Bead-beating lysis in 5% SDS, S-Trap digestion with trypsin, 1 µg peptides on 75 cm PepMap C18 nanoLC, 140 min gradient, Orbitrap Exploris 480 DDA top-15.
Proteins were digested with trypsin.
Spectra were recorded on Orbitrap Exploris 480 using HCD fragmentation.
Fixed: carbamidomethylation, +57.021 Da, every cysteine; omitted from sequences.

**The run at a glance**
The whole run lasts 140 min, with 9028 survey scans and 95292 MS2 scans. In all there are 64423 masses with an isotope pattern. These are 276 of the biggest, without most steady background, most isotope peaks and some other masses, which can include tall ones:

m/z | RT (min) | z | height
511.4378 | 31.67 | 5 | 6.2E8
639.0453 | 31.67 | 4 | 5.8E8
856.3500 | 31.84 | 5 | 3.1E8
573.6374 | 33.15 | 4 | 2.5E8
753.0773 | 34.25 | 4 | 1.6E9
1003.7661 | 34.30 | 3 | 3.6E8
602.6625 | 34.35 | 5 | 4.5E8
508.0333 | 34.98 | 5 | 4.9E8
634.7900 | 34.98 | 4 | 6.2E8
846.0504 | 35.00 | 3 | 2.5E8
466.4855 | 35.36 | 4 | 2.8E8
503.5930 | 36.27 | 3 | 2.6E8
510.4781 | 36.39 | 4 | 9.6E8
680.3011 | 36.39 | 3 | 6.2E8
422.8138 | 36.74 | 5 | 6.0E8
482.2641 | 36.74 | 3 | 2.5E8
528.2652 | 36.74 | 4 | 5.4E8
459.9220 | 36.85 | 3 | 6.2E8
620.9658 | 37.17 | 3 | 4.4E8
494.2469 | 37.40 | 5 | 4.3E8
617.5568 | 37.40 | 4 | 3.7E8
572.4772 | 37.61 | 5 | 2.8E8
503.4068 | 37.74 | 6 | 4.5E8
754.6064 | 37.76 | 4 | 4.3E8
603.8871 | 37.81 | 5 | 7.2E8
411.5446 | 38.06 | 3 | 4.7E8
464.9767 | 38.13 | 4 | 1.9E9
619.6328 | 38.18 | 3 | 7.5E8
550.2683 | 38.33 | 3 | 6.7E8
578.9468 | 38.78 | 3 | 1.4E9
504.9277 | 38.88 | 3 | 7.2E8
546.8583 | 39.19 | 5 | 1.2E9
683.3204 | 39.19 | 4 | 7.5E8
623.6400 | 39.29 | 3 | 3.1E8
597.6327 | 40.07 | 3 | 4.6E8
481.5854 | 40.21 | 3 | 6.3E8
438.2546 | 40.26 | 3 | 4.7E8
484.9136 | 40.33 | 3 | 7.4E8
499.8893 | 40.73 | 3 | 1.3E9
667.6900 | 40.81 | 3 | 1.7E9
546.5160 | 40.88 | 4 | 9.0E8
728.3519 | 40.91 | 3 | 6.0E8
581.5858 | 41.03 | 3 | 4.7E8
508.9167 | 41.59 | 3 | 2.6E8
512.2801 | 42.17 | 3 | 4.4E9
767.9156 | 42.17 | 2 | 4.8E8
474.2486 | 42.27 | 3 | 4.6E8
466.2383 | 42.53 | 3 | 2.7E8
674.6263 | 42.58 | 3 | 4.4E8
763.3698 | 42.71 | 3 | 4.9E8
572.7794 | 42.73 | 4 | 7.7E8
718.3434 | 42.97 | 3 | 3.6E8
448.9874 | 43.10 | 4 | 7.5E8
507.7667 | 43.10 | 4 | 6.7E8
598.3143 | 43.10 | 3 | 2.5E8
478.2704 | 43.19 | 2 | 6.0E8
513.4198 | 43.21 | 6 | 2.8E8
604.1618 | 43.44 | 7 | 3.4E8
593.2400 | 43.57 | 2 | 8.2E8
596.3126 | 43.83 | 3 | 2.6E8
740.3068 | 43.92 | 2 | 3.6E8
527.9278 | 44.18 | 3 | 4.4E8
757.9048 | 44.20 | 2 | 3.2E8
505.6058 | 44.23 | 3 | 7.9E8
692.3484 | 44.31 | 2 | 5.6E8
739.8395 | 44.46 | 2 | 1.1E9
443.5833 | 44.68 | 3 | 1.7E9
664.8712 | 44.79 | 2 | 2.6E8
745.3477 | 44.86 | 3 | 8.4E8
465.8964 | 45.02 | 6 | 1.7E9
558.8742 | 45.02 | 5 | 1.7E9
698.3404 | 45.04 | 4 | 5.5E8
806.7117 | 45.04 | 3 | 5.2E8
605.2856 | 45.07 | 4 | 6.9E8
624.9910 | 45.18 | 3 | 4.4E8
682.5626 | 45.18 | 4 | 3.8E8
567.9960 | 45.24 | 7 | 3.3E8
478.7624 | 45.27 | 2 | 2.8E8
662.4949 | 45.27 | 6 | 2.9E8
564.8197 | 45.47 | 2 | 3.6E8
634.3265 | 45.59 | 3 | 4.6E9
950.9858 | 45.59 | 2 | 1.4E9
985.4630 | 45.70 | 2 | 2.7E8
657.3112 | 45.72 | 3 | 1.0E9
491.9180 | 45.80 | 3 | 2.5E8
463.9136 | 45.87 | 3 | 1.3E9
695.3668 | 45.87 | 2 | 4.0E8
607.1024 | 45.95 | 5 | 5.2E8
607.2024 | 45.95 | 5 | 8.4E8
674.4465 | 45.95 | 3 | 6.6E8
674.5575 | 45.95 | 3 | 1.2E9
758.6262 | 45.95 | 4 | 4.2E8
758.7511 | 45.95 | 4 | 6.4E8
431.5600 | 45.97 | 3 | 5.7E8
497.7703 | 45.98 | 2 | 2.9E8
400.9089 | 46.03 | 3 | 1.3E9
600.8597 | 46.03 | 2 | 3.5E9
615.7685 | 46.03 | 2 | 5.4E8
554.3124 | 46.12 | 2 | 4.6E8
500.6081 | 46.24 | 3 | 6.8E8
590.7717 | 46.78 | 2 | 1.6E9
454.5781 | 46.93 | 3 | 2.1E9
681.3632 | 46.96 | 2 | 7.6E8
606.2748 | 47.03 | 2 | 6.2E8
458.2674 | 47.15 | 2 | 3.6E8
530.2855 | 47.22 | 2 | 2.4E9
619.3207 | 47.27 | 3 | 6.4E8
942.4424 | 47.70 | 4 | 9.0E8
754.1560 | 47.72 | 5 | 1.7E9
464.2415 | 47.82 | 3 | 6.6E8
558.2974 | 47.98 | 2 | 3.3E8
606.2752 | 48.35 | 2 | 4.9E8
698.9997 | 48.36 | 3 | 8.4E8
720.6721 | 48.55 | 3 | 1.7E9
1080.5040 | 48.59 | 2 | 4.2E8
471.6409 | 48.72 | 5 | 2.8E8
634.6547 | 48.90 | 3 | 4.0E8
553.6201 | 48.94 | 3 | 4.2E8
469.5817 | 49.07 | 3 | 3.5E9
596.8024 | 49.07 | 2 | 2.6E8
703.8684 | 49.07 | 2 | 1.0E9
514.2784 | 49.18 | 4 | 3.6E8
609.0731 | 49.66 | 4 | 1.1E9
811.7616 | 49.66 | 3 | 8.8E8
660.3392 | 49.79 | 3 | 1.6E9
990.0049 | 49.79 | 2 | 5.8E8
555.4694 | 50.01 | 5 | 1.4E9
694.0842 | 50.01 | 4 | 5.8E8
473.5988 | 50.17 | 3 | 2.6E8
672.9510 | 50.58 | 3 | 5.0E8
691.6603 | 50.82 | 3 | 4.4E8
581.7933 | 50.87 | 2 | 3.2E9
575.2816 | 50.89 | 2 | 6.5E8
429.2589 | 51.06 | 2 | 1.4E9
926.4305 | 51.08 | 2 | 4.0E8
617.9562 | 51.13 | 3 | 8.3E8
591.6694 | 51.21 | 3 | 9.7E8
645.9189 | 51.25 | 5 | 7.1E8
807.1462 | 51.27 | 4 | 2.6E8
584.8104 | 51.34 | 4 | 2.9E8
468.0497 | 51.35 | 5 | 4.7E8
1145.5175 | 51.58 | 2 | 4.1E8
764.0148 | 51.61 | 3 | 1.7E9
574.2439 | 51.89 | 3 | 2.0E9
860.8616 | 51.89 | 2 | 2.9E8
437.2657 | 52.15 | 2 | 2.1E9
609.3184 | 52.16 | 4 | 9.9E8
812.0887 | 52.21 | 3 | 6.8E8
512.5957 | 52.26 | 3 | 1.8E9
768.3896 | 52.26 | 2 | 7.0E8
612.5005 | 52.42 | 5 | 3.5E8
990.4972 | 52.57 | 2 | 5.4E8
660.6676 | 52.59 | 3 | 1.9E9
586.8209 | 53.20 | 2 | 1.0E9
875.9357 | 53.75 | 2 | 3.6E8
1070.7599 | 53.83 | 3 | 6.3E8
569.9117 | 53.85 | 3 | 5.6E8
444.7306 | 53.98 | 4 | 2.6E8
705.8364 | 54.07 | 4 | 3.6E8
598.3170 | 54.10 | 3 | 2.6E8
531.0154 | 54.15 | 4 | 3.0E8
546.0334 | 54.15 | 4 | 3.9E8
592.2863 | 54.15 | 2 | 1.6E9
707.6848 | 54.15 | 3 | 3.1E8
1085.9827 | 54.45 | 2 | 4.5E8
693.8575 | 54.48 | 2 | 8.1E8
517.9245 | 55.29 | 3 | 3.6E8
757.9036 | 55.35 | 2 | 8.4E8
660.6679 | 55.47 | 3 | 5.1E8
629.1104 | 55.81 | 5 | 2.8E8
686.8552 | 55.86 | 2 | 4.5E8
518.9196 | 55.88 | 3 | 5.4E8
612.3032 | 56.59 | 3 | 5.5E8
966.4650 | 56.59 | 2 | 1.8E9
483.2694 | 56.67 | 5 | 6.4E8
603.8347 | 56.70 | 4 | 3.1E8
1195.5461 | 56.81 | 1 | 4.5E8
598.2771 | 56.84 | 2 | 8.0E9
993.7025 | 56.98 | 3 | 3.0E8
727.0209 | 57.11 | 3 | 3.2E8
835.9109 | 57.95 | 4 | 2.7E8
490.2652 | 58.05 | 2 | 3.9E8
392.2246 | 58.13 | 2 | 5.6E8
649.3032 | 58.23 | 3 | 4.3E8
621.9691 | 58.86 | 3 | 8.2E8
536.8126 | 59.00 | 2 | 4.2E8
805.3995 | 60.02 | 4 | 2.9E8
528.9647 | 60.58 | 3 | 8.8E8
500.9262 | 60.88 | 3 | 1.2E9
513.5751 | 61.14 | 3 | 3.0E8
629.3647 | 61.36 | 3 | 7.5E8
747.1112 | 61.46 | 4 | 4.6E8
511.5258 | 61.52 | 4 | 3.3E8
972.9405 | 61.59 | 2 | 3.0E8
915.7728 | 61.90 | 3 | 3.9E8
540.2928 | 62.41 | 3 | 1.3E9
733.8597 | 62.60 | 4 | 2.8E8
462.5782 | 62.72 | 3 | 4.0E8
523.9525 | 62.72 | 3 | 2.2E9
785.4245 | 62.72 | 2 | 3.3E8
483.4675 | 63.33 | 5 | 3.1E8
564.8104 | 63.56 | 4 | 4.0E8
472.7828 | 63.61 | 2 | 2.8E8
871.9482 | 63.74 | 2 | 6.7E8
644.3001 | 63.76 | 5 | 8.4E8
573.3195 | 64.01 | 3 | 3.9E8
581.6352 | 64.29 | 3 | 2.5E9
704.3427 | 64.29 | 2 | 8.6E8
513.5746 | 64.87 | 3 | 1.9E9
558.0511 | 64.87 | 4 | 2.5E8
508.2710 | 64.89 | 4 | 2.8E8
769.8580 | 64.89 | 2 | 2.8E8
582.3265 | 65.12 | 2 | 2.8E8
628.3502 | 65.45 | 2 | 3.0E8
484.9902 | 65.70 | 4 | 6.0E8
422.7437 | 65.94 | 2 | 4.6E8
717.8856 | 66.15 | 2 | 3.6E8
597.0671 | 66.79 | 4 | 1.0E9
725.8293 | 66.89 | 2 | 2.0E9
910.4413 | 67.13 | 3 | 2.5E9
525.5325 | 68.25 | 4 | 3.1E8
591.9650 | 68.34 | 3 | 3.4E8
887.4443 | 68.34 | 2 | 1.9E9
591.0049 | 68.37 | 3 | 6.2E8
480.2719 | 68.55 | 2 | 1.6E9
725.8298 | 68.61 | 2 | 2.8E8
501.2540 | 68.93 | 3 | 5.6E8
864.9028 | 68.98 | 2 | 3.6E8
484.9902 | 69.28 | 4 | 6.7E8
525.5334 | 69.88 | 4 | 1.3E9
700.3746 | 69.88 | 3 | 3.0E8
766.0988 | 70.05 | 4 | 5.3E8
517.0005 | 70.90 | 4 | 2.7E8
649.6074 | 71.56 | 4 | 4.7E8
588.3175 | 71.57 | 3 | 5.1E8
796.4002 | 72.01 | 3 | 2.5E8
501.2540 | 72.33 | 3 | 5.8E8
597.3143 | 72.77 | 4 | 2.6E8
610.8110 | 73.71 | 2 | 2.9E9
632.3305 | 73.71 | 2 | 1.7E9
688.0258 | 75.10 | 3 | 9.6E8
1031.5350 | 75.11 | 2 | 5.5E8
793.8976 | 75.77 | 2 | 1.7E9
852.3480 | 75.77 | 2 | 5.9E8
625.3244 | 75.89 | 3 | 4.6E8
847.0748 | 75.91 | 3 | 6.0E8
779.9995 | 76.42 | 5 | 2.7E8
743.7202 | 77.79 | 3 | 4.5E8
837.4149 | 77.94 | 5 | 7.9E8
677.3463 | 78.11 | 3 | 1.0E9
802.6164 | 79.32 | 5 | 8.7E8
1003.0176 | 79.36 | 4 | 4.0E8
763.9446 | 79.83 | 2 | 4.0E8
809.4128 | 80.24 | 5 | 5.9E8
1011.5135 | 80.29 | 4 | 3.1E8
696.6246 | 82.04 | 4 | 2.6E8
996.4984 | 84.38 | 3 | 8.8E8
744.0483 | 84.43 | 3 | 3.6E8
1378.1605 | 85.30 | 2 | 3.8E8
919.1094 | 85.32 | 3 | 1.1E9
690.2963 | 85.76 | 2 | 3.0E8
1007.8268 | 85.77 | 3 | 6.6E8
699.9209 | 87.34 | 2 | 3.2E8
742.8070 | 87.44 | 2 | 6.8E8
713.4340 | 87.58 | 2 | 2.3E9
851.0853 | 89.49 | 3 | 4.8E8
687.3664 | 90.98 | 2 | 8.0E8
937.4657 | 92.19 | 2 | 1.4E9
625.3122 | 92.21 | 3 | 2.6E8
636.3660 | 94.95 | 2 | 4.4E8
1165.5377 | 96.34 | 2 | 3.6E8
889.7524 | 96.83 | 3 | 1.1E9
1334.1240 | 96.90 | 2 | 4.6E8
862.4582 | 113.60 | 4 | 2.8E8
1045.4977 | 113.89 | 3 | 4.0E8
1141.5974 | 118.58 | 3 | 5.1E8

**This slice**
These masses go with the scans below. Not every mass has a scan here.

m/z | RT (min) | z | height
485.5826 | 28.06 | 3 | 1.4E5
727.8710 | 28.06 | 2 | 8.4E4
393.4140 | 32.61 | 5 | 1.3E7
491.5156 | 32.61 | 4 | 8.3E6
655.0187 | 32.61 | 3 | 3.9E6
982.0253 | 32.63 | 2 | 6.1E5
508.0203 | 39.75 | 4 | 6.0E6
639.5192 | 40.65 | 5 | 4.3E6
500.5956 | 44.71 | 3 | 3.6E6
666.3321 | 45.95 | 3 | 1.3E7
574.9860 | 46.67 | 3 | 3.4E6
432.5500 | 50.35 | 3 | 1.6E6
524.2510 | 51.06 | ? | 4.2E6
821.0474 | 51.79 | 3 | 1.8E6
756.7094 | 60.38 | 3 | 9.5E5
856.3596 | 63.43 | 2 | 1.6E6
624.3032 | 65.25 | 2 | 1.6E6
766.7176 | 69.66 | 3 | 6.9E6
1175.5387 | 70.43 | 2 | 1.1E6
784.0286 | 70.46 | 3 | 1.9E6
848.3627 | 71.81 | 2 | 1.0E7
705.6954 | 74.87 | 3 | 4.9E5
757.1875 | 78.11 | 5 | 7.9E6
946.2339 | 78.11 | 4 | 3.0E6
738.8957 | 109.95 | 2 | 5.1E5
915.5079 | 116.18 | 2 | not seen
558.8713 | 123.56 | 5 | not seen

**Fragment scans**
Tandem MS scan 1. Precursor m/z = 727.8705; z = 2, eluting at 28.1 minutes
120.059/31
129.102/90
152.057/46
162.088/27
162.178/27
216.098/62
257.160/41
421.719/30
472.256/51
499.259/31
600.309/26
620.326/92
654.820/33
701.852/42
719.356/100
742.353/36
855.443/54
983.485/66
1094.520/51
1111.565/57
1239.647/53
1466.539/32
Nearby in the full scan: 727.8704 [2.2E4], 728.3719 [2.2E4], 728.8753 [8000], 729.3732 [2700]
Best candidate: SQKQQLQDSHQK
Certainty: very high
Annotated peaks:
- y4, 499.259
- y6, 742.353
- y7, 855.443
- y8, 983.485
- y9, 1111.565
- y10, 1239.647
- y10^2+, 620.326
- b2, 216.098
- b4, 472.256
- b5, 600.309
- b11^2+, 654.820
- y1-H2O, 129.102
- y2-H2O, 257.160
- y9-NH3, 1094.520
- precursor-NH3^2+, 719.356

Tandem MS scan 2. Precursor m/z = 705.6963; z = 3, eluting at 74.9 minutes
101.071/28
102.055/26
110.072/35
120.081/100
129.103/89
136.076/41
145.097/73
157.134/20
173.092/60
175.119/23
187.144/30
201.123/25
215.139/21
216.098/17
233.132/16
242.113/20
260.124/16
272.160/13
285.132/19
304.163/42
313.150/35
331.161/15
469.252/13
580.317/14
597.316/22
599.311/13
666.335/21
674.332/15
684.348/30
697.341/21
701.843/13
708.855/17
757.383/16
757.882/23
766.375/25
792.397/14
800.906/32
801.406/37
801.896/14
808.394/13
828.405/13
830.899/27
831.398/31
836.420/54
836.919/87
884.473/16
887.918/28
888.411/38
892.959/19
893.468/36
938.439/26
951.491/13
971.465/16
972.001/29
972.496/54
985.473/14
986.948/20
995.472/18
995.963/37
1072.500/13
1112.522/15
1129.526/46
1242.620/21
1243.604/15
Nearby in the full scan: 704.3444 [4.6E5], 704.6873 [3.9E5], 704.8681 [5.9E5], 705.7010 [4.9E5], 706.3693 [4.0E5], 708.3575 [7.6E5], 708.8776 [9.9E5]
Best candidate: TASAIASGTLLGTFEDNRYK
Certainty: very high
Annotated peaks:
- y4, 580.317
- y7, 971.465
- y8, 1072.500
- y9, 1129.526
- y10, 1242.620
- y13^2+, 757.383
- y14^2+, 800.906
- y15^2+, 836.420
- y16^2+, 892.959
- y18^2+, 972.001
- b2, 173.092
- b3, 260.124
- b4, 331.161
- y1-H2O, 129.103
- y9-NH3, 1112.522
- y14-NH3^2+, 792.397
- b3-H2O, 242.113
- b4-H2O, 313.150
- a2, 145.097
- internal-ASG, 216.098
- internal-SAI, 272.160
- E immonium, 102.055
- F immonium, 120.081
- Y immonium, 136.076
- y13^2+ isotope, 757.882
- y14^2+ isotope, 801.406
- y15^2+ isotope, 836.919
- y16^2+ isotope, 893.468
- y18^2+ isotope, 972.496

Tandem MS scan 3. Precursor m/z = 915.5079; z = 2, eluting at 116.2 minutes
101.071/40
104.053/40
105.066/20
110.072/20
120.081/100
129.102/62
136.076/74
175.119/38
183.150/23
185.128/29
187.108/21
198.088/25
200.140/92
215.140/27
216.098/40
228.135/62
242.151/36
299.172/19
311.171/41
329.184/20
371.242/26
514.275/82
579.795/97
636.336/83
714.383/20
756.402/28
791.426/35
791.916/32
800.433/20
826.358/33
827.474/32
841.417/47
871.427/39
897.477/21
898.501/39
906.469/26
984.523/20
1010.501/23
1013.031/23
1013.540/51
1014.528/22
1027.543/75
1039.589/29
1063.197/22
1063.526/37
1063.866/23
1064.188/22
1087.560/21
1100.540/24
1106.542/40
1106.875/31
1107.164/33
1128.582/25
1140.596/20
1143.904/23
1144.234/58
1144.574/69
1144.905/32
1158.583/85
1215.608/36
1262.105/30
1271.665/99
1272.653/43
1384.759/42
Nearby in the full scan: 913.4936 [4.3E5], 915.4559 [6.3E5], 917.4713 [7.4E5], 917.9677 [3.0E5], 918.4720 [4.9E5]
Best candidate: VASAKQELAEMILQSVL
Certainty: high
Annotated peaks:
- b4, 329.184
- b7, 714.383
- b8, 827.474
- b9, 898.501
- b10, 1027.543
- b10^2+, 514.275
- b11, 1158.583
- b11^2+, 579.795
- b12, 1271.665
- b12^2+, 636.336
- b13, 1384.759
- b15^2+, 800.433
- b4-H2O, 311.171
- b10-NH3, 1010.501
- b15-H2O^2+, 791.426
- b15-NH3^2+, 791.916
- Q immonium, 101.071
- M immonium, 104.053

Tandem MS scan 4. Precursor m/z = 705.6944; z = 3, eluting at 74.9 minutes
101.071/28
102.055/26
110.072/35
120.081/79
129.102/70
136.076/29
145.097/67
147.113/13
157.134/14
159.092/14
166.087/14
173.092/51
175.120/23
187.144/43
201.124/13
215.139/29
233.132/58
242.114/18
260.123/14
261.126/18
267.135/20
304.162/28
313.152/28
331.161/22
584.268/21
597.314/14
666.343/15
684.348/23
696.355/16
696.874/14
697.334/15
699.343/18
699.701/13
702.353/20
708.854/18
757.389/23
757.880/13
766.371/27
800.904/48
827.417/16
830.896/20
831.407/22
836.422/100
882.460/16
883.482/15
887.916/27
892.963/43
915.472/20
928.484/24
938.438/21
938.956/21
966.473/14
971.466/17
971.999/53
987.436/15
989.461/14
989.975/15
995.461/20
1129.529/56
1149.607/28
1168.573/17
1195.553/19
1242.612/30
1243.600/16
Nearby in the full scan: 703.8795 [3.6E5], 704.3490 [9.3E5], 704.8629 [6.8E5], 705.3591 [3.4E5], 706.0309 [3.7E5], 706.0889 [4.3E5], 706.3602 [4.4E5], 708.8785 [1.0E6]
Same precursor as scan 2 and at about the same time. Shared peaks include scan 2's y7, y9, y10, y13^2+, y14^2+, y15^2+, y16^2+ and y18^2+.
Best candidate: TASAIASGTLLGTFEDNRYK
Certainty: very high
Annotated peaks:
- y1, 147.113
- y7, 971.466
- y9, 1129.529
- y10, 1242.612
- y13^2+, 757.389
- y14^2+, 800.904
- y15^2+, 836.422
- y16^2+, 892.963
- y17^2+, 928.484
- y18^2+, 971.999
- b2, 173.092
- b3, 260.123
- b4, 331.161
- y1-H2O, 129.102
- y15-H2O^2+, 827.417
- b3-H2O, 242.114
- b4-H2O, 313.152
- a2, 145.097
- internal-TL-CO, 187.144
- internal-TL, 215.139
- E immonium, 102.055
- F immonium, 120.081
- Y immonium, 136.076

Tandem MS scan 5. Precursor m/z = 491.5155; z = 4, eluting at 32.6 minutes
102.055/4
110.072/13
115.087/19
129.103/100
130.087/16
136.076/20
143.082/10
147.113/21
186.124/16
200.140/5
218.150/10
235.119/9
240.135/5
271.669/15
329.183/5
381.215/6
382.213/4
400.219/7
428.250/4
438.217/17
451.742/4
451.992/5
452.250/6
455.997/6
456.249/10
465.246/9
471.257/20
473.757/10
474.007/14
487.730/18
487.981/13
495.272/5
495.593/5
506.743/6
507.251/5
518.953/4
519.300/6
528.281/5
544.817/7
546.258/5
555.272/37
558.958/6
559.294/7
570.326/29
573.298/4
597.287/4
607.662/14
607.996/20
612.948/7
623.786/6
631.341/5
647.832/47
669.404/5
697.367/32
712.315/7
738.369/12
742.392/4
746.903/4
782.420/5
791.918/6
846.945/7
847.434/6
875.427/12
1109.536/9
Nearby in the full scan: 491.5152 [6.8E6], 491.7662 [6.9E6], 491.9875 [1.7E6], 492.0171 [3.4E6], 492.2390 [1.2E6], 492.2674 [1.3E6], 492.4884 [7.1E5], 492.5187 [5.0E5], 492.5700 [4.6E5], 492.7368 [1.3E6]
Best candidate: AAKEAVVGKPHHEEVYAK
Certainty: very high
Annotated peaks:
- y1, 147.113
- y2, 218.150
- y3, 381.215
- y6, 738.369
- y7, 875.427
- y7^2+, 438.217
- y8^2+, 506.743
- y9, 1109.536
- y9^2+, 555.272
- y11^2+, 647.832
- y12^2+, 697.367
- y12^3+, 465.246
- y13^2+, 746.903
- y14^2+, 782.420
- y15^2+, 846.945
- y16^3+, 607.662
- y16^4+, 455.997
- y17^3+, 631.341
- y17^4+, 473.757
- b2, 143.082
- b4, 400.219
- b5, 471.257
- b6, 570.326
- b7, 669.404
- b11^2+, 544.817
- b13^3+, 452.250
- b14^2+, 742.392
- b15^2+, 791.918
- b15^3+, 528.281
- y1-H2O, 129.103
- y1-NH3, 130.087
- y2-H2O, 200.140
- b4-H2O, 382.213
- a2, 115.087
- internal-GK, 186.124
- internal-PH, 235.119
- internal-AKE, 329.183
- internal-KEAV, 428.250
- E immonium, 102.055
- H immonium, 110.072
- Y immonium, 136.076
- y16^4+ isotope, 456.249
- y17^4+ isotope, 474.007
- y16^3+ isotope, 607.996

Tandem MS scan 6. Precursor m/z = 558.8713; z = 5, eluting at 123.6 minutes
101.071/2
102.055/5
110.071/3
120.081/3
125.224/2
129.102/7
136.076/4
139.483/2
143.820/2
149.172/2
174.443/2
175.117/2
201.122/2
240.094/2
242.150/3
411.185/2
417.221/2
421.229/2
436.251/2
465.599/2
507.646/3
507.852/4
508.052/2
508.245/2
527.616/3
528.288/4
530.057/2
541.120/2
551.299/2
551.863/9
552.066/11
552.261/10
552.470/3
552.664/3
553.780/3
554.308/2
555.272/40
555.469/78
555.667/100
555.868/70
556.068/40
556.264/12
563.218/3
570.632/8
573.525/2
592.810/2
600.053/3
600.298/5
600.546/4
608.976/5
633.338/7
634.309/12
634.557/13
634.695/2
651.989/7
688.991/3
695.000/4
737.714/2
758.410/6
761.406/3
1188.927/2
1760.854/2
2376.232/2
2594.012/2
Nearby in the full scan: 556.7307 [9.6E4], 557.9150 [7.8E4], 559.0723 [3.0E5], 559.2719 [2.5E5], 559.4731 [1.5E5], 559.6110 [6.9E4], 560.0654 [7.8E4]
Best candidate: none found

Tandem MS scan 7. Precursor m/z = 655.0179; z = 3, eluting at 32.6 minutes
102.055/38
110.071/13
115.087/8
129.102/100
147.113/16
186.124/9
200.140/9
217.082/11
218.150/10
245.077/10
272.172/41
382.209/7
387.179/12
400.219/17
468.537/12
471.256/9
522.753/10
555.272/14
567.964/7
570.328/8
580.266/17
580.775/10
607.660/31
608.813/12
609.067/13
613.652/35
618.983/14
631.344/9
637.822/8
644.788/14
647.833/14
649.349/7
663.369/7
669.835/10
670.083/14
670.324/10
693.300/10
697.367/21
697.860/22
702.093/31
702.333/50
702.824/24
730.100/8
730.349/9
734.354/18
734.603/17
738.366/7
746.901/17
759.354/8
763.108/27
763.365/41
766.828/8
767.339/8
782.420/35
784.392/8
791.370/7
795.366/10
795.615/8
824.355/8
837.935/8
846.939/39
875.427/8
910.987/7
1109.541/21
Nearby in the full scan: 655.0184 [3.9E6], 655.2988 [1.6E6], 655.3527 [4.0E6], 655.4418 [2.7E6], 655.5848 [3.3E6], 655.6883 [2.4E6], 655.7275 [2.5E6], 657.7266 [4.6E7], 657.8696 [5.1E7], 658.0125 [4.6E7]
The same neutral mass as scan 5, at another charge and at about the same time. Shared peaks include that scan's y9^2+, y11^2+, y12^2+, y13^2+, y14^2+, y15^2+, y16^3+ and y17^3+.
Best candidate: AAKEAVVGKPHHEEVYAK
Certainty: very high
Annotated peaks:
- y1, 147.113
- y2, 218.150
- y6, 738.366
- y7, 875.427
- y9, 1109.541
- y9^2+, 555.272
- y11^2+, 647.833
- y12^2+, 697.367
- y13^2+, 746.901
- y14^2+, 782.420
- y15^2+, 846.939
- y16^2+, 910.987
- y16^3+, 607.660
- y17^3+, 631.344
- b4, 400.219
- b5, 471.256
- b6, 570.328
- y1-H2O, 129.102
- y2-H2O, 200.140
- y15-H2O^2+, 837.935
- b4-H2O, 382.209
- a2, 115.087
- precursor-NH3^3+, 649.349
- E immonium, 102.055
- H immonium, 110.071

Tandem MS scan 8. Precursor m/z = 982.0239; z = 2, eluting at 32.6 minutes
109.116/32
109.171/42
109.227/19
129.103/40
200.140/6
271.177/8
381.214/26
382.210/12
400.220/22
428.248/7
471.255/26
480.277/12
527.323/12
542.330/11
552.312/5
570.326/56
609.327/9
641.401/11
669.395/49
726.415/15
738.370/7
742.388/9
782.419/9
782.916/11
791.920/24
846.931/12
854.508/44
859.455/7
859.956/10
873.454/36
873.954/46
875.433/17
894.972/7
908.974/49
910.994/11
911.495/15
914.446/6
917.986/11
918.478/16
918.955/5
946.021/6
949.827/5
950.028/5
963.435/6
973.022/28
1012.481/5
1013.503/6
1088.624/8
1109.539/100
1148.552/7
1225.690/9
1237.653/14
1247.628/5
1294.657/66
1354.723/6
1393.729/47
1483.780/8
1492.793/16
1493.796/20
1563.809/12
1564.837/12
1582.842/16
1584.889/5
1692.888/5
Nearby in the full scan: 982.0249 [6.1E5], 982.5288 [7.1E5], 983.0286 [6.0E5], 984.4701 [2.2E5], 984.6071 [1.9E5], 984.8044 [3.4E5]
The same neutral mass as scan 5, in a different charge state and at about the same time. The peaks in common include that scan's b14^2+, b15^2+, y3, y6, y7, y9, y14^2+ and y15^2+.
Best candidate: AAKEAVVGKPHHEEVYAK
Certainty: very high
Annotated peaks:
- y3, 381.214
- y4, 480.277
- y5, 609.327
- y6, 738.370
- y7, 875.433
- y8, 1012.481
- y9, 1109.539
- y10, 1237.653
- y11, 1294.657
- y12, 1393.729
- y13, 1492.793
- y14^2+, 782.419
- y15, 1692.888
- y15^2+, 846.931
- y16^2+, 910.994
- b3, 271.177
- b4, 400.220
- b5, 471.255
- b6, 570.326
- b7, 669.395
- b8, 726.415
- b9, 854.508
- b11, 1088.624
- b12, 1225.690
- b13, 1354.723
- b14, 1483.780
- b14^2+, 742.388
- b15, 1582.842
- b15^2+, 791.920
- b16^2+, 873.454
- b17^2+, 908.974
- y1-H2O, 129.103
- y2-H2O, 200.140
- b4-H2O, 382.210
- b6-H2O, 552.312
- b15-H2O, 1564.837
- b15-H2O^2+, 782.916
- a6, 542.330
- a7, 641.401
- precursor-H2O^2+, 973.022
- internal-KEAV, 428.248
- b16^2+ isotope, 873.954
- y16^2+ isotope, 911.495
- y13 isotope, 1493.796

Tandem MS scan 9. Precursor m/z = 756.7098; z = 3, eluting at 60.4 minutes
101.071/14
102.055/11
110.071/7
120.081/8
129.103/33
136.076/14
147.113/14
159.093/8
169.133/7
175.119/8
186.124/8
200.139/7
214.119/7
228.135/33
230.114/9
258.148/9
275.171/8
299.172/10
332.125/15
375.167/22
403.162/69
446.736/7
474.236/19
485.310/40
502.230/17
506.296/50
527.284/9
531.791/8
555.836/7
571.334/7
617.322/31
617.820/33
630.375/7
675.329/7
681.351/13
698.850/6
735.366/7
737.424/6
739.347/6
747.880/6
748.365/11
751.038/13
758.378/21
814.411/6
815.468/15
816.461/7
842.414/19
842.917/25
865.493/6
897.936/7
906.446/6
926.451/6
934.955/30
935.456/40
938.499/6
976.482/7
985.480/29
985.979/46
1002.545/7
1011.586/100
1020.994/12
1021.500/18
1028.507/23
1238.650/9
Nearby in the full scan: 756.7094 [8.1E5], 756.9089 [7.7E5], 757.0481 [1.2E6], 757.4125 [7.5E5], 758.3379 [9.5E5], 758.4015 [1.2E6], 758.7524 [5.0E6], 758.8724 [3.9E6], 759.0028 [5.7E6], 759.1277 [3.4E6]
Best candidate: GGLATGQGTEASHVNEAIDLAEK
Certainty: high
Annotated peaks:
- y1, 147.113
- y11, 1238.650
- y16^2+, 842.414
- y17^2+, 906.446
- y18^2+, 934.955
- y19^2+, 985.480
- y20^2+, 1020.994
- b3, 228.135
- b4, 299.172
- y1-H2O, 129.103
- y2-H2O, 258.148
- y17-NH3^2+, 897.936
- y19-H2O^2+, 976.482
- a3, 200.139
- precursor-NH3^3+, 751.038
- internal-ATG, 230.114
- Q immonium, 101.071
- E immonium, 102.055
- H immonium, 110.071
- y16^2+ isotope, 842.917
- y18^2+ isotope, 935.456
- y19^2+ isotope, 985.979
- y20^2+ isotope, 1021.500

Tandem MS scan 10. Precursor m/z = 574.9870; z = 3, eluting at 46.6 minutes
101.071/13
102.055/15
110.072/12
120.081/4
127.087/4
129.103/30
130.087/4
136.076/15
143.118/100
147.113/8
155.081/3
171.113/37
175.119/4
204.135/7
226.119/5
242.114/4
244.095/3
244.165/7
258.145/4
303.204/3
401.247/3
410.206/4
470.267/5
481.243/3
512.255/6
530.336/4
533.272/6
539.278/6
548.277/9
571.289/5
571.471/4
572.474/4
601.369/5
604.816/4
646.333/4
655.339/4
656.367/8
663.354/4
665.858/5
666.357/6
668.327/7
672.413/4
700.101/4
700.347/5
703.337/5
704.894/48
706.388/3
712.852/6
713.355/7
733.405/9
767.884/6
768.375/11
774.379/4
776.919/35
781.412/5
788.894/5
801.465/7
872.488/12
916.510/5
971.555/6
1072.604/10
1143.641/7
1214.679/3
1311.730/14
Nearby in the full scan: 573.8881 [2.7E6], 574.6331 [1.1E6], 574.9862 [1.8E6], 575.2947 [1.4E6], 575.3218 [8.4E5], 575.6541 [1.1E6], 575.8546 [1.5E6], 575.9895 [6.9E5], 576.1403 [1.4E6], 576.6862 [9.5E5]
Best candidate: AVSGPPAATVAEAAGTKPK
Certainty: very high
Annotated peaks:
- y1, 147.113
- y2, 244.165
- y5, 530.336
- y6, 601.369
- y7, 672.413
- y9, 872.488
- y10, 971.555
- y11, 1072.604
- y12, 1143.641
- y13, 1214.679
- y14, 1311.730
- y14^2+, 656.367
- y15^2+, 704.894
- y16^2+, 733.405
- y17^2+, 776.919
- b2, 171.113
- b3, 258.145
- y1-H2O, 129.103
- y1-NH3, 130.087
- a2, 143.118
- internal-GP-CO, 127.087
- internal-GP, 155.081
- internal-SGP, 242.114
- E immonium, 102.055

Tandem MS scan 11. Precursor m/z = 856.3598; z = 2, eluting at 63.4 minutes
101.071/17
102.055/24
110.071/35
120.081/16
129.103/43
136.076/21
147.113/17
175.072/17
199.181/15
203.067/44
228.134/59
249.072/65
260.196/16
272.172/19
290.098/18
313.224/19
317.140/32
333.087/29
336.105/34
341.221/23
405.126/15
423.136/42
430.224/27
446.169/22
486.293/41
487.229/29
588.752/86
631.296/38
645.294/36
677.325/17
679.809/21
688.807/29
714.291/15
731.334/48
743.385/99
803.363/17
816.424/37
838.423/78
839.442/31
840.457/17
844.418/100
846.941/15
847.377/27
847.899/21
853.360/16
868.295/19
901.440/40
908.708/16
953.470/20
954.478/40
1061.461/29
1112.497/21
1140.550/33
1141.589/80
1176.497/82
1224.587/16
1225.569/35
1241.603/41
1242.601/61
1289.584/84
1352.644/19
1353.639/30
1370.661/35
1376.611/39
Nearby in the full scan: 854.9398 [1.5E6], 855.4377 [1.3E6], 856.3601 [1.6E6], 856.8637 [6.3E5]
Best candidate: CRLGPM[Oxidation]IGCDLSSDD
Certainty: very high
Annotated peaks:
- y2, 249.072
- y3, 336.105
- y4, 423.136
- y8, 868.295
- b2, 317.140
- b3, 430.224
- b6, 731.334
- b7, 844.418
- b8, 901.440
- b9, 1061.461
- b10, 1176.497
- b10^2+, 588.752
- b11, 1289.584
- b11^2+, 645.294
- b12, 1376.611
- b12^2+, 688.807
- y4-H2O, 405.126
- b10-CH4SO, 1112.497
- b12-H2O^2+, 679.809
- a7, 816.424
- internal-SSD, 290.098
- internal-GCD, 333.087
- internal-IGCD, 446.169

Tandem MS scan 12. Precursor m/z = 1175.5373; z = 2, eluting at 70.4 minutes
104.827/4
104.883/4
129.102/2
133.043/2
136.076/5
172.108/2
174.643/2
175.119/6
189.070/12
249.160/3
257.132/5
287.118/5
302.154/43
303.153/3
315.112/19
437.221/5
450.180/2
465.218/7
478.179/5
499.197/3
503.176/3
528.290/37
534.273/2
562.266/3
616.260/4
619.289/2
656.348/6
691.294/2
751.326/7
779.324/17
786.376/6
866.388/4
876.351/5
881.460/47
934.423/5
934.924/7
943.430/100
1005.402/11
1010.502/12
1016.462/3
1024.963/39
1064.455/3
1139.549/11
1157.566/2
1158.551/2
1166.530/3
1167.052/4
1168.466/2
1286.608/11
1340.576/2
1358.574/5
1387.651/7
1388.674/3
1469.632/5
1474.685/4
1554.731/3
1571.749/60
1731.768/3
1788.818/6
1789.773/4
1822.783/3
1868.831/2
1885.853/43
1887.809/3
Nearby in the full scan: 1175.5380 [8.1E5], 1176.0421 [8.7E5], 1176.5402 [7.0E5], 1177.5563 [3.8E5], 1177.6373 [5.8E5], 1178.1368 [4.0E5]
Best candidate: GMIYPGCPSTFEEPQQPQQR
Certainty: very high
Annotated peaks:
- y1, 175.119
- y4, 528.290
- y5, 656.348
- y7, 881.460
- y8, 1010.502
- y9, 1139.549
- y10, 1286.608
- y11, 1387.651
- y12, 1474.685
- y13, 1571.749
- y13^2+, 786.376
- y14, 1731.768
- y14^2+, 866.388
- y16, 1885.853
- y16^2+, 943.430
- y17^2+, 1024.963
- b2, 189.070
- b3, 302.154
- b4, 465.218
- b5, 562.266
- b6, 619.289
- b7, 779.324
- b10, 1064.455
- b12, 1340.576
- b16, 1822.783
- y13-NH3, 1554.731
- y16-NH3, 1868.831
- y16-H2O^2+, 934.423
- y16-NH3^2+, 934.924
- a4, 437.221
- a5, 534.273
- a7, 751.326
- precursor-H2O^2+, 1166.530
- internal-PGC, 315.112
- internal-YPGC, 478.179
- internal-PGCPS, 499.197
- internal-PSTFEE, 691.294
- C(cam) immonium, 133.043
- Y immonium, 136.076

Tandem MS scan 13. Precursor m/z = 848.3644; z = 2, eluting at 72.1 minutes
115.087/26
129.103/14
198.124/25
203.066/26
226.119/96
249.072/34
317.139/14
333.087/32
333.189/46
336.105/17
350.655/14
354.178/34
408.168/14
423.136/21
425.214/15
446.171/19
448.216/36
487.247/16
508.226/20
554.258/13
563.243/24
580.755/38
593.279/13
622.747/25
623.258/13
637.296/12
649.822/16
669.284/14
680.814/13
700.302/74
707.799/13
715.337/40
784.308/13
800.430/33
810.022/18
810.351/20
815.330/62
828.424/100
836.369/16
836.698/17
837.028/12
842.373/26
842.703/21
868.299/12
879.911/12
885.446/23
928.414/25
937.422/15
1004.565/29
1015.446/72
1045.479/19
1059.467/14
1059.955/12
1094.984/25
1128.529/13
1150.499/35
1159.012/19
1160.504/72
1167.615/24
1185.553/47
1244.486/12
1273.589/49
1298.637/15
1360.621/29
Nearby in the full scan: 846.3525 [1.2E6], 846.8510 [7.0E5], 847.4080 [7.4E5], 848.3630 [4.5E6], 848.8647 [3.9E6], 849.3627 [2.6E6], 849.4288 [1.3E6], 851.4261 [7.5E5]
Relative to scan 11, the neutral mass is about 15.99 Da lighter. Recurring here: scan 11's b2, y2, y3, y4 and y8. Moved by the same mass: that scan's b6 to 715.337, b7 to 828.424, b8 to 885.446, b9 to 1045.479, b10 to 1160.504.
Best candidate: CRLGPMIGCDLSSDD
Certainty: very high
Annotated peaks:
- y2, 249.072
- y3, 336.105
- y4, 423.136
- y8, 868.299
- b2, 317.139
- b4, 487.247
- b6, 715.337
- b7, 828.424
- b8, 885.446
- b9, 1045.479
- b10, 1160.504
- b10^2+, 580.755
- b11, 1273.589
- b11^2+, 637.296
- b12, 1360.621
- b12^2+, 680.814
- a7, 800.430
- internal-GCD, 333.087
- internal-IGCD, 446.171

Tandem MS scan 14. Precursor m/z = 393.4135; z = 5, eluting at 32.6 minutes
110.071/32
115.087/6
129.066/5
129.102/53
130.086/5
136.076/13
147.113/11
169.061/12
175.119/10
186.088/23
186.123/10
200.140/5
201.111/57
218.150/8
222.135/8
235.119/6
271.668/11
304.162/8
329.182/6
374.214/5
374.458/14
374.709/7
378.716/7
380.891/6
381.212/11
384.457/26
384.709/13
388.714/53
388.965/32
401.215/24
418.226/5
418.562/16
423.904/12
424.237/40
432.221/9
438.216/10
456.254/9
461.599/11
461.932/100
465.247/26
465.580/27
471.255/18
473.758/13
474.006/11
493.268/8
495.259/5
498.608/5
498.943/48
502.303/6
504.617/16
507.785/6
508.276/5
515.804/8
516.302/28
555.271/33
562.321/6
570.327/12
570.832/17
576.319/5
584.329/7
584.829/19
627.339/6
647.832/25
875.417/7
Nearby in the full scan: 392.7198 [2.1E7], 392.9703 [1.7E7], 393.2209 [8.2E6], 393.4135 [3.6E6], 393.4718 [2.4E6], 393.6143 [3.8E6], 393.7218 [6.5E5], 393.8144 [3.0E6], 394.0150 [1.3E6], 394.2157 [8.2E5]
The same neutral mass as scan 7, in a different charge state and at about the same time. The peaks in common include that scan's b5, b6, y1, y2, y7, y9^2+ and y11^2+.
Best candidate: AAKEAVVGKPHHEEVYAK
Certainty: very high
Annotated peaks:
- y1, 147.113
- y2, 218.150
- y3, 381.212
- y7, 875.417
- y7^2+, 438.216
- y9^2+, 555.271
- y11^2+, 647.832
- y11^3+, 432.221
- y12^3+, 465.247
- b5, 471.255
- b6, 570.327
- b14^3+, 495.259
- y1-H2O, 129.102
- y1-NH3, 130.086
- y2-H2O, 200.140
- a2, 115.087
- internal-AKE, 329.182
- H immonium, 110.071
- Y immonium, 136.076
- y12^3+ isotope, 465.580

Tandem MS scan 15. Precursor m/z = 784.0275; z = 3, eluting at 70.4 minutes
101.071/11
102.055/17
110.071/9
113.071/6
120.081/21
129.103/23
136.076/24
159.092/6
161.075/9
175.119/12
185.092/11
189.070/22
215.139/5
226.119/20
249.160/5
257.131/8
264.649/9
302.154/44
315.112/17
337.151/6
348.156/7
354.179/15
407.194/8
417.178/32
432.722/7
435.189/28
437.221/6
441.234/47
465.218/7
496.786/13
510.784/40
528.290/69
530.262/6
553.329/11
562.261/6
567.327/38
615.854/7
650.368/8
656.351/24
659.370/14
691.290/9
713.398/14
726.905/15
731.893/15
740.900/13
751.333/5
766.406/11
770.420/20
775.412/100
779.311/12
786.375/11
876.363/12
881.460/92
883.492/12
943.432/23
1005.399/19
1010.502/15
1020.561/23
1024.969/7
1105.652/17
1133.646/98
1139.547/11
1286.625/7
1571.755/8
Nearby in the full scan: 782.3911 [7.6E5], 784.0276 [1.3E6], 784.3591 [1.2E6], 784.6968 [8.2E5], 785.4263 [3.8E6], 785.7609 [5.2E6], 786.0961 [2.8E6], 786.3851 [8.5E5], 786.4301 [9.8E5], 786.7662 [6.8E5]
Same neutral mass as scan 12, in a different charge state and at about the same time. Shared peaks include scan 12's y7, y8, y9, y10, y13, y13^2+, y16^2+ and y17^2+.
Best candidate: GMIYPGCPSTFEEPQQPQQR
Certainty: very high
Annotated peaks:
- y1, 175.119
- y4, 528.290
- y4^2+, 264.649
- y5, 656.351
- y7, 881.460
- y7^2+, 441.234
- y8, 1010.502
- y9, 1139.547
- y10, 1286.625
- y13, 1571.755
- y13^2+, 786.375
- y16^2+, 943.432
- y17^2+, 1024.969
- b2, 189.070
- b3, 302.154
- b4, 465.218
- y7-NH3^2+, 432.722
- a2, 161.075
- a4, 437.221
- internal-PS, 185.092
- internal-PQ, 226.119
- internal-PGC, 315.112
- internal-PQQ, 354.179
- internal-PSTFEE, 691.290
- Q immonium, 101.071
- E immonium, 102.055
- F immonium, 120.081
- Y immonium, 136.076

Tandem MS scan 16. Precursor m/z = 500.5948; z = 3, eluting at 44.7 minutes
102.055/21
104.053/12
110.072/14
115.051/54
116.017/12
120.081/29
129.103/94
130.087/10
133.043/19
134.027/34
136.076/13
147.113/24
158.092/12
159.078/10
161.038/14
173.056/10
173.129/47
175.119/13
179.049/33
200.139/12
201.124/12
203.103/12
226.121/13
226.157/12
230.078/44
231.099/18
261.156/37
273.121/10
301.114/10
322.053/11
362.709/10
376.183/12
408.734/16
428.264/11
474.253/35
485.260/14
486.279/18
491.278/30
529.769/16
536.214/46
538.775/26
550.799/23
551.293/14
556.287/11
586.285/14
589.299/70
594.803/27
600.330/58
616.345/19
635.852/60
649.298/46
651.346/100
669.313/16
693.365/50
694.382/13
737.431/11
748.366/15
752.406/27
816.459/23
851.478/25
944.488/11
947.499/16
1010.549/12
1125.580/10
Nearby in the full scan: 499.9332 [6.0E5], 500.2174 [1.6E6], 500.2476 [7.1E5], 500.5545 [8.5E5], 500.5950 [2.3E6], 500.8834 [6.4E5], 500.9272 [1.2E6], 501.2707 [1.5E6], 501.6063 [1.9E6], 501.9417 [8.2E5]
Best candidate: GGDAVRPVVICDNK
Certainty: very high
Annotated peaks:
- y1, 147.113
- y2, 261.156
- y3, 376.183
- y4, 536.214
- y5, 649.298
- y6, 748.366
- y8, 944.488
- y9^2+, 550.799
- y10^2+, 600.330
- y11^2+, 635.852
- y12^2+, 693.365
- b2, 115.051
- b3, 230.078
- b4, 301.114
- b6, 556.287
- b8, 752.406
- b9, 851.478
- y1-H2O, 129.103
- y1-NH3, 130.087
- a4, 273.121
- C(cam) immonium, 133.043

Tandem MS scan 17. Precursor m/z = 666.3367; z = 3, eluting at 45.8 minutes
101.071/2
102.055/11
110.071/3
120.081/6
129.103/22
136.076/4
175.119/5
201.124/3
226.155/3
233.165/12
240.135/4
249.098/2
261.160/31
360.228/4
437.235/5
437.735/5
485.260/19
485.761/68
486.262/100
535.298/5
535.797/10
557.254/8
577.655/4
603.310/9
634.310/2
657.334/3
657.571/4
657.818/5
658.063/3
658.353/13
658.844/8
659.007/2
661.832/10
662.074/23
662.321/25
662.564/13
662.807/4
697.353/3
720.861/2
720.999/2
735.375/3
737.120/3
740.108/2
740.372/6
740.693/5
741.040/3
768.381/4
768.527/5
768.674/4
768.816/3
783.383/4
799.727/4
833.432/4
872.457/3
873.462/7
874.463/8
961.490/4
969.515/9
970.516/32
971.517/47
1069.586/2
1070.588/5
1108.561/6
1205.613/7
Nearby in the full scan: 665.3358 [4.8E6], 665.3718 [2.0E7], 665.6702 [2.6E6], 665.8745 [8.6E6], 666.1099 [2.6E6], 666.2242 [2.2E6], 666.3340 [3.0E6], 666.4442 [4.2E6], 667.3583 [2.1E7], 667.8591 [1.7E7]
Best candidate: none found

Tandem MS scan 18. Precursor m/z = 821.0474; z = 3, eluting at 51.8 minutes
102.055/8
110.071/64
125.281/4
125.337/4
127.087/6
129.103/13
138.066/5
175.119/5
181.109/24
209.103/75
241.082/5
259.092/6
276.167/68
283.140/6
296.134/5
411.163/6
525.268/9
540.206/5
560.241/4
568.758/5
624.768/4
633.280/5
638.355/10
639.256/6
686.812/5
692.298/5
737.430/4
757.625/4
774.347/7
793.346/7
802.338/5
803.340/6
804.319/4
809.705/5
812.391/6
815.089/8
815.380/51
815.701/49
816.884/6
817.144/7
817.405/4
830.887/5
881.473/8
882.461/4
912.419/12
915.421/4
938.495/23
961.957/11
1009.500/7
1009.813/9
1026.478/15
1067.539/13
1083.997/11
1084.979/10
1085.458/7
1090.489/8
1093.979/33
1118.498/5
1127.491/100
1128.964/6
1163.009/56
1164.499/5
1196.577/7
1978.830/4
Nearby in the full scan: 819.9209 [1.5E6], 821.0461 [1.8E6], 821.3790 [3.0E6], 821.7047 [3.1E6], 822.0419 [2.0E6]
Best candidate: HASDEVYLGQRDNPNWTDDTK
Certainty: high
Annotated peaks:
- y9, 1090.489
- b2, 209.103
- b3, 296.134
- b4, 411.163
- b5, 540.206
- b7, 802.338
- b8, 915.421
- y1-H2O, 129.103
- y19-NH3^2+, 1118.498
- a2, 181.109
- a7, 774.347
- E immonium, 102.055
- H immonium, 110.071

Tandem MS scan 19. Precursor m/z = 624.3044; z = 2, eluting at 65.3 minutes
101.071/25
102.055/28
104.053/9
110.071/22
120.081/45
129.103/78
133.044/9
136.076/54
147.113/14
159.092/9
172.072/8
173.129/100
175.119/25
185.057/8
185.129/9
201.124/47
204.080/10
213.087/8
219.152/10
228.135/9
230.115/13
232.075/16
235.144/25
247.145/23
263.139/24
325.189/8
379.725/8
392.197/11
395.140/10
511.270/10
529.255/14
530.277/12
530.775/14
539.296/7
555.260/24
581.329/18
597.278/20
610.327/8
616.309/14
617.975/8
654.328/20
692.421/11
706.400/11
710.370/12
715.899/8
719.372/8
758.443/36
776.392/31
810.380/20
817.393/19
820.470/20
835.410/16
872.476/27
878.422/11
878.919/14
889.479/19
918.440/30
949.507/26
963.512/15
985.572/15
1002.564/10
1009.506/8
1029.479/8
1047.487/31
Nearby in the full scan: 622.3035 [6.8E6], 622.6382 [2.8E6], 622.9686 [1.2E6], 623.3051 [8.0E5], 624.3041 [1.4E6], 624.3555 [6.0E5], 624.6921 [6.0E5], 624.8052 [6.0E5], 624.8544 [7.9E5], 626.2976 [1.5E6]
Best candidate: SLETYVYNMK
Certainty: very high
Annotated peaks:
- y1, 147.113
- y3, 392.197
- y4, 555.260
- y5, 654.328
- y6, 817.393
- y7, 918.440
- y8, 1047.487
- b2, 201.124
- y1-H2O, 129.103
- y8-H2O, 1029.479
- a2, 173.129
- E immonium, 102.055
- M immonium, 104.053
- Y immonium, 136.076

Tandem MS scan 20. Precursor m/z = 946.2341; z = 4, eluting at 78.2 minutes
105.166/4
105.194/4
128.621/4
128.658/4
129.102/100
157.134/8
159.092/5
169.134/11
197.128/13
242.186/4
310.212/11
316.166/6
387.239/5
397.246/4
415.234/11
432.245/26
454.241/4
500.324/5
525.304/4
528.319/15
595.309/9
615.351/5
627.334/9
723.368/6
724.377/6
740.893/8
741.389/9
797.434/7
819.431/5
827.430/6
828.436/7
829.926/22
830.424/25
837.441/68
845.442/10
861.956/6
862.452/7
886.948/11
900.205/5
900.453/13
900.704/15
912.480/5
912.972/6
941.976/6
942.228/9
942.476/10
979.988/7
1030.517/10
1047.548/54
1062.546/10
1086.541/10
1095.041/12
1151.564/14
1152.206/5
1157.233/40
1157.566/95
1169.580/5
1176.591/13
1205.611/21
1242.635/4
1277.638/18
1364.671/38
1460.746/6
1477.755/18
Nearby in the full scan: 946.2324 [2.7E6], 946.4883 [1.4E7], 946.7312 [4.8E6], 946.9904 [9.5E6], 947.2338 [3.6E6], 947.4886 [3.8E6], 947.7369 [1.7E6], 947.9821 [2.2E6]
Best candidate: ALKPDNRIESEGGLIETWNPNNKPFQCAGVALSR
Certainty: high
Annotated peaks:
- y11, 1205.611
- y13^2+, 724.377
- y15^2+, 829.926
- y16^2+, 886.948
- y17^2+, 979.988
- y18^2+, 1030.517
- y19^2+, 1095.041
- y29^3+, 1086.541
- y31^3+, 1157.233
- y32^4+, 900.205
- b5, 525.304
- b11^2+, 627.334
- b14^2+, 740.893
- b15^2+, 797.434
- b16^2+, 861.956
- b17^2+, 912.480
- b19^2+, 1062.546
- y5-NH3, 528.319
- y25-NH3^2+, 1364.671
- b4-NH3^2+, 197.128
- a2, 157.134
- precursor-NH3^4+, 941.976
- internal-PNNK, 454.241
- W immonium, 159.092
- b14^2+ isotope, 741.389
- y15^2+ isotope, 830.424
- b16^2+ isotope, 862.452
- y32^4+ isotope, 900.453
- y32^4+ 2nd isotope, 900.704
- precursor-NH3^4+ isotope, 942.228
- precursor-NH3^4+ 2nd isotope, 942.476
- y31^3+ isotope, 1157.566

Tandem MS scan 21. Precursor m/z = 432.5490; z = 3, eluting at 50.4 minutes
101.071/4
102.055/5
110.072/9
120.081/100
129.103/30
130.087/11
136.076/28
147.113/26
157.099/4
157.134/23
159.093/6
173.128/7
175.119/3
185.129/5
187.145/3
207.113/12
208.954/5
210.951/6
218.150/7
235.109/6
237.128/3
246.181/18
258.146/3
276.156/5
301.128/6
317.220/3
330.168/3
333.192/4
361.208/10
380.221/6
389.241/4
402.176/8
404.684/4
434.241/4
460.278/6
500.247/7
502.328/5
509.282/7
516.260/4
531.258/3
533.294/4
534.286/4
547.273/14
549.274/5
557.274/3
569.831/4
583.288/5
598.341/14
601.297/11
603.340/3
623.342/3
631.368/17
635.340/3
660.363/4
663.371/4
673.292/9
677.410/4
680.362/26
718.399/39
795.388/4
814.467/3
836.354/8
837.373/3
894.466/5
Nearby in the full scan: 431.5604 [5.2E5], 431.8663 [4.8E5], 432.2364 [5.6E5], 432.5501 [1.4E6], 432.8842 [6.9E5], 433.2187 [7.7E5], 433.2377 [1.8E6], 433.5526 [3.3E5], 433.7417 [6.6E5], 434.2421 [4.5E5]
Best candidate: TYHVGDYVDVK
Certainty: very high
Annotated peaks:
- y1, 147.113
- y2, 246.181
- y3, 361.208
- y4, 460.278
- y5, 623.342
- y7, 795.388
- y8, 894.466
- y9^2+, 516.260
- b3, 402.176
- b6, 673.292
- b7, 836.354
- y1-H2O, 129.103
- y1-NH3, 130.087
- H immonium, 110.072
- Y immonium, 136.076

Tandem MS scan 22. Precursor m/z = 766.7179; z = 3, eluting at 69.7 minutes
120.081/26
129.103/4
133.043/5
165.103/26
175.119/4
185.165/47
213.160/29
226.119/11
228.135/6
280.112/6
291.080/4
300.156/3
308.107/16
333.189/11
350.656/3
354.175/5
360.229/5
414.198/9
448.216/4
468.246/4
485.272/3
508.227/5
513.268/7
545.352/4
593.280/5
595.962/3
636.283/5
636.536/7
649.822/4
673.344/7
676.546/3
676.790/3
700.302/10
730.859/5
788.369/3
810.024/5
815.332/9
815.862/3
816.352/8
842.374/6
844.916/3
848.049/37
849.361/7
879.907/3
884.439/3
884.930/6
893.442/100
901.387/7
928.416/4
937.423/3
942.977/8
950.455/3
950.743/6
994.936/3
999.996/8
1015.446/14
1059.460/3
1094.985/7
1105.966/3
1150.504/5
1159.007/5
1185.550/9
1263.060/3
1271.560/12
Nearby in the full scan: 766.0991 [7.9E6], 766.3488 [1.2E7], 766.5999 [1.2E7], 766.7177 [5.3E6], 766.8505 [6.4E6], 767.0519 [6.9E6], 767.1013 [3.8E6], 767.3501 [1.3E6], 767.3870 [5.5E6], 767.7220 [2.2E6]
Best candidate: ADLNVPLDDNQNITDDTRIR
Certainty: high
Annotated peaks:
- y1, 175.119
- y4, 545.352
- y11^2+, 673.344
- y12^2+, 730.859
- y13^2+, 788.369
- y14^2+, 844.916
- y15^2+, 893.442
- y16^2+, 942.977
- y17^2+, 999.996
- b3, 300.156
- b4, 414.198
- b5, 513.268
- y15-H2O^2+, 884.439
- y15-NH3^2+, 884.930
- a5, 485.272
Probably mixed in: LVFCPQQAEDDKCGDIGISIDHDDGTR/4 at m/z 766.10, with b2 213.160, y3 333.189, b3 360.229, y4 448.216, y6 700.302, y7 815.332, y8 928.416, y9 1015.446, y11 1185.550

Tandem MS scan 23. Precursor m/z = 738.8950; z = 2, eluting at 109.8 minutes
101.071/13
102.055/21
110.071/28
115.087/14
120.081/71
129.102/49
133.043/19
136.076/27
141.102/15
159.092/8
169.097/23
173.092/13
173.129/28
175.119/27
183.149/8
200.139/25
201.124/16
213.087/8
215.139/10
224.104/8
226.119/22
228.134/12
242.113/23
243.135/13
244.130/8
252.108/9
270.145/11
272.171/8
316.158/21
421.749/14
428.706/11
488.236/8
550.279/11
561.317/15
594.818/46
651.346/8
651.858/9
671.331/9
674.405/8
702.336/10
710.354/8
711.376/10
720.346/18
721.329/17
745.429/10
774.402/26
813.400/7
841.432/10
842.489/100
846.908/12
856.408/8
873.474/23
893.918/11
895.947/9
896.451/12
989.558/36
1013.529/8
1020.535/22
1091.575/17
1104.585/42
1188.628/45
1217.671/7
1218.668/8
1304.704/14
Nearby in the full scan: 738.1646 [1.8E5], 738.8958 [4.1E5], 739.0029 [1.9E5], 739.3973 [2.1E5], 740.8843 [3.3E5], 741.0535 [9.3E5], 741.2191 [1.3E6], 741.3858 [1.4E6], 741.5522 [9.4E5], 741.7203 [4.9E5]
Best candidate: ATSLDFPALSWLR
Certainty: very high
Annotated peaks:
- y1, 175.119
- y4, 561.317
- y5, 674.405
- y7, 842.489
- y7^2+, 421.749
- y8, 989.558
- y9, 1104.585
- y10, 1217.671
- y11, 1304.704
- b2, 173.092
- b5, 488.236
- b3-H2O, 242.113
- F immonium, 120.081
- W immonium, 159.092
- y10 isotope, 1218.668

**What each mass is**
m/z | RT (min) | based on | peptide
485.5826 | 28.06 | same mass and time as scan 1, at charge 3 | SQKQQLQDSHQK
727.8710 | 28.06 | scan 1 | SQKQQLQDSHQK
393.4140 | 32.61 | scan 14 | AAKEAVVGKPHHEEVYAK
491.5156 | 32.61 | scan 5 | AAKEAVVGKPHHEEVYAK
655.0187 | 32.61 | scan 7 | AAKEAVVGKPHHEEVYAK
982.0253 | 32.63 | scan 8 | AAKEAVVGKPHHEEVYAK
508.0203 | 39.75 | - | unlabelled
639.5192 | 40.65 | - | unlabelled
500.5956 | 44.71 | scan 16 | GGDAVRPVVICDNK
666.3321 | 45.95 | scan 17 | unlabelled
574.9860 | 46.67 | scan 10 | AVSGPPAATVAEAAGTKPK
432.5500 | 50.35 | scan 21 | TYHVGDYVDVK
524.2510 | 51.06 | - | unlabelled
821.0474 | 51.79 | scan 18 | HASDEVYLGQRDNPNWTDDTK
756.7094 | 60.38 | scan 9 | GGLATGQGTEASHVNEAIDLAEK
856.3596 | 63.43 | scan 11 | CRLGPM[Oxidation]IGCDLSSDD
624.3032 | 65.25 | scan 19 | SLETYVYNMK
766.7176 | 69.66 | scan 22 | ADLNVPLDDNQNITDDTRIR
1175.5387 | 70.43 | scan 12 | GMIYPGCPSTFEEPQQPQQR
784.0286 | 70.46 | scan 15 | GMIYPGCPSTFEEPQQPQQR
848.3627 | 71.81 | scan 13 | CRLGPMIGCDLSSDD
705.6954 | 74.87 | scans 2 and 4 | TASAIASGTLLGTFEDNRYK
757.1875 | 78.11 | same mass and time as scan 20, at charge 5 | ALKPDNRIESEGGLIETWNPNNKPFQCAGVALSR
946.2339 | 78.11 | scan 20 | ALKPDNRIESEGGLIETWNPNNKPFQCAGVALSR
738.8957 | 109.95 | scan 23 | ATSLDFPALSWLR
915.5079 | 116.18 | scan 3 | VASAKQELAEMILQSVL
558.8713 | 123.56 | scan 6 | unlabelled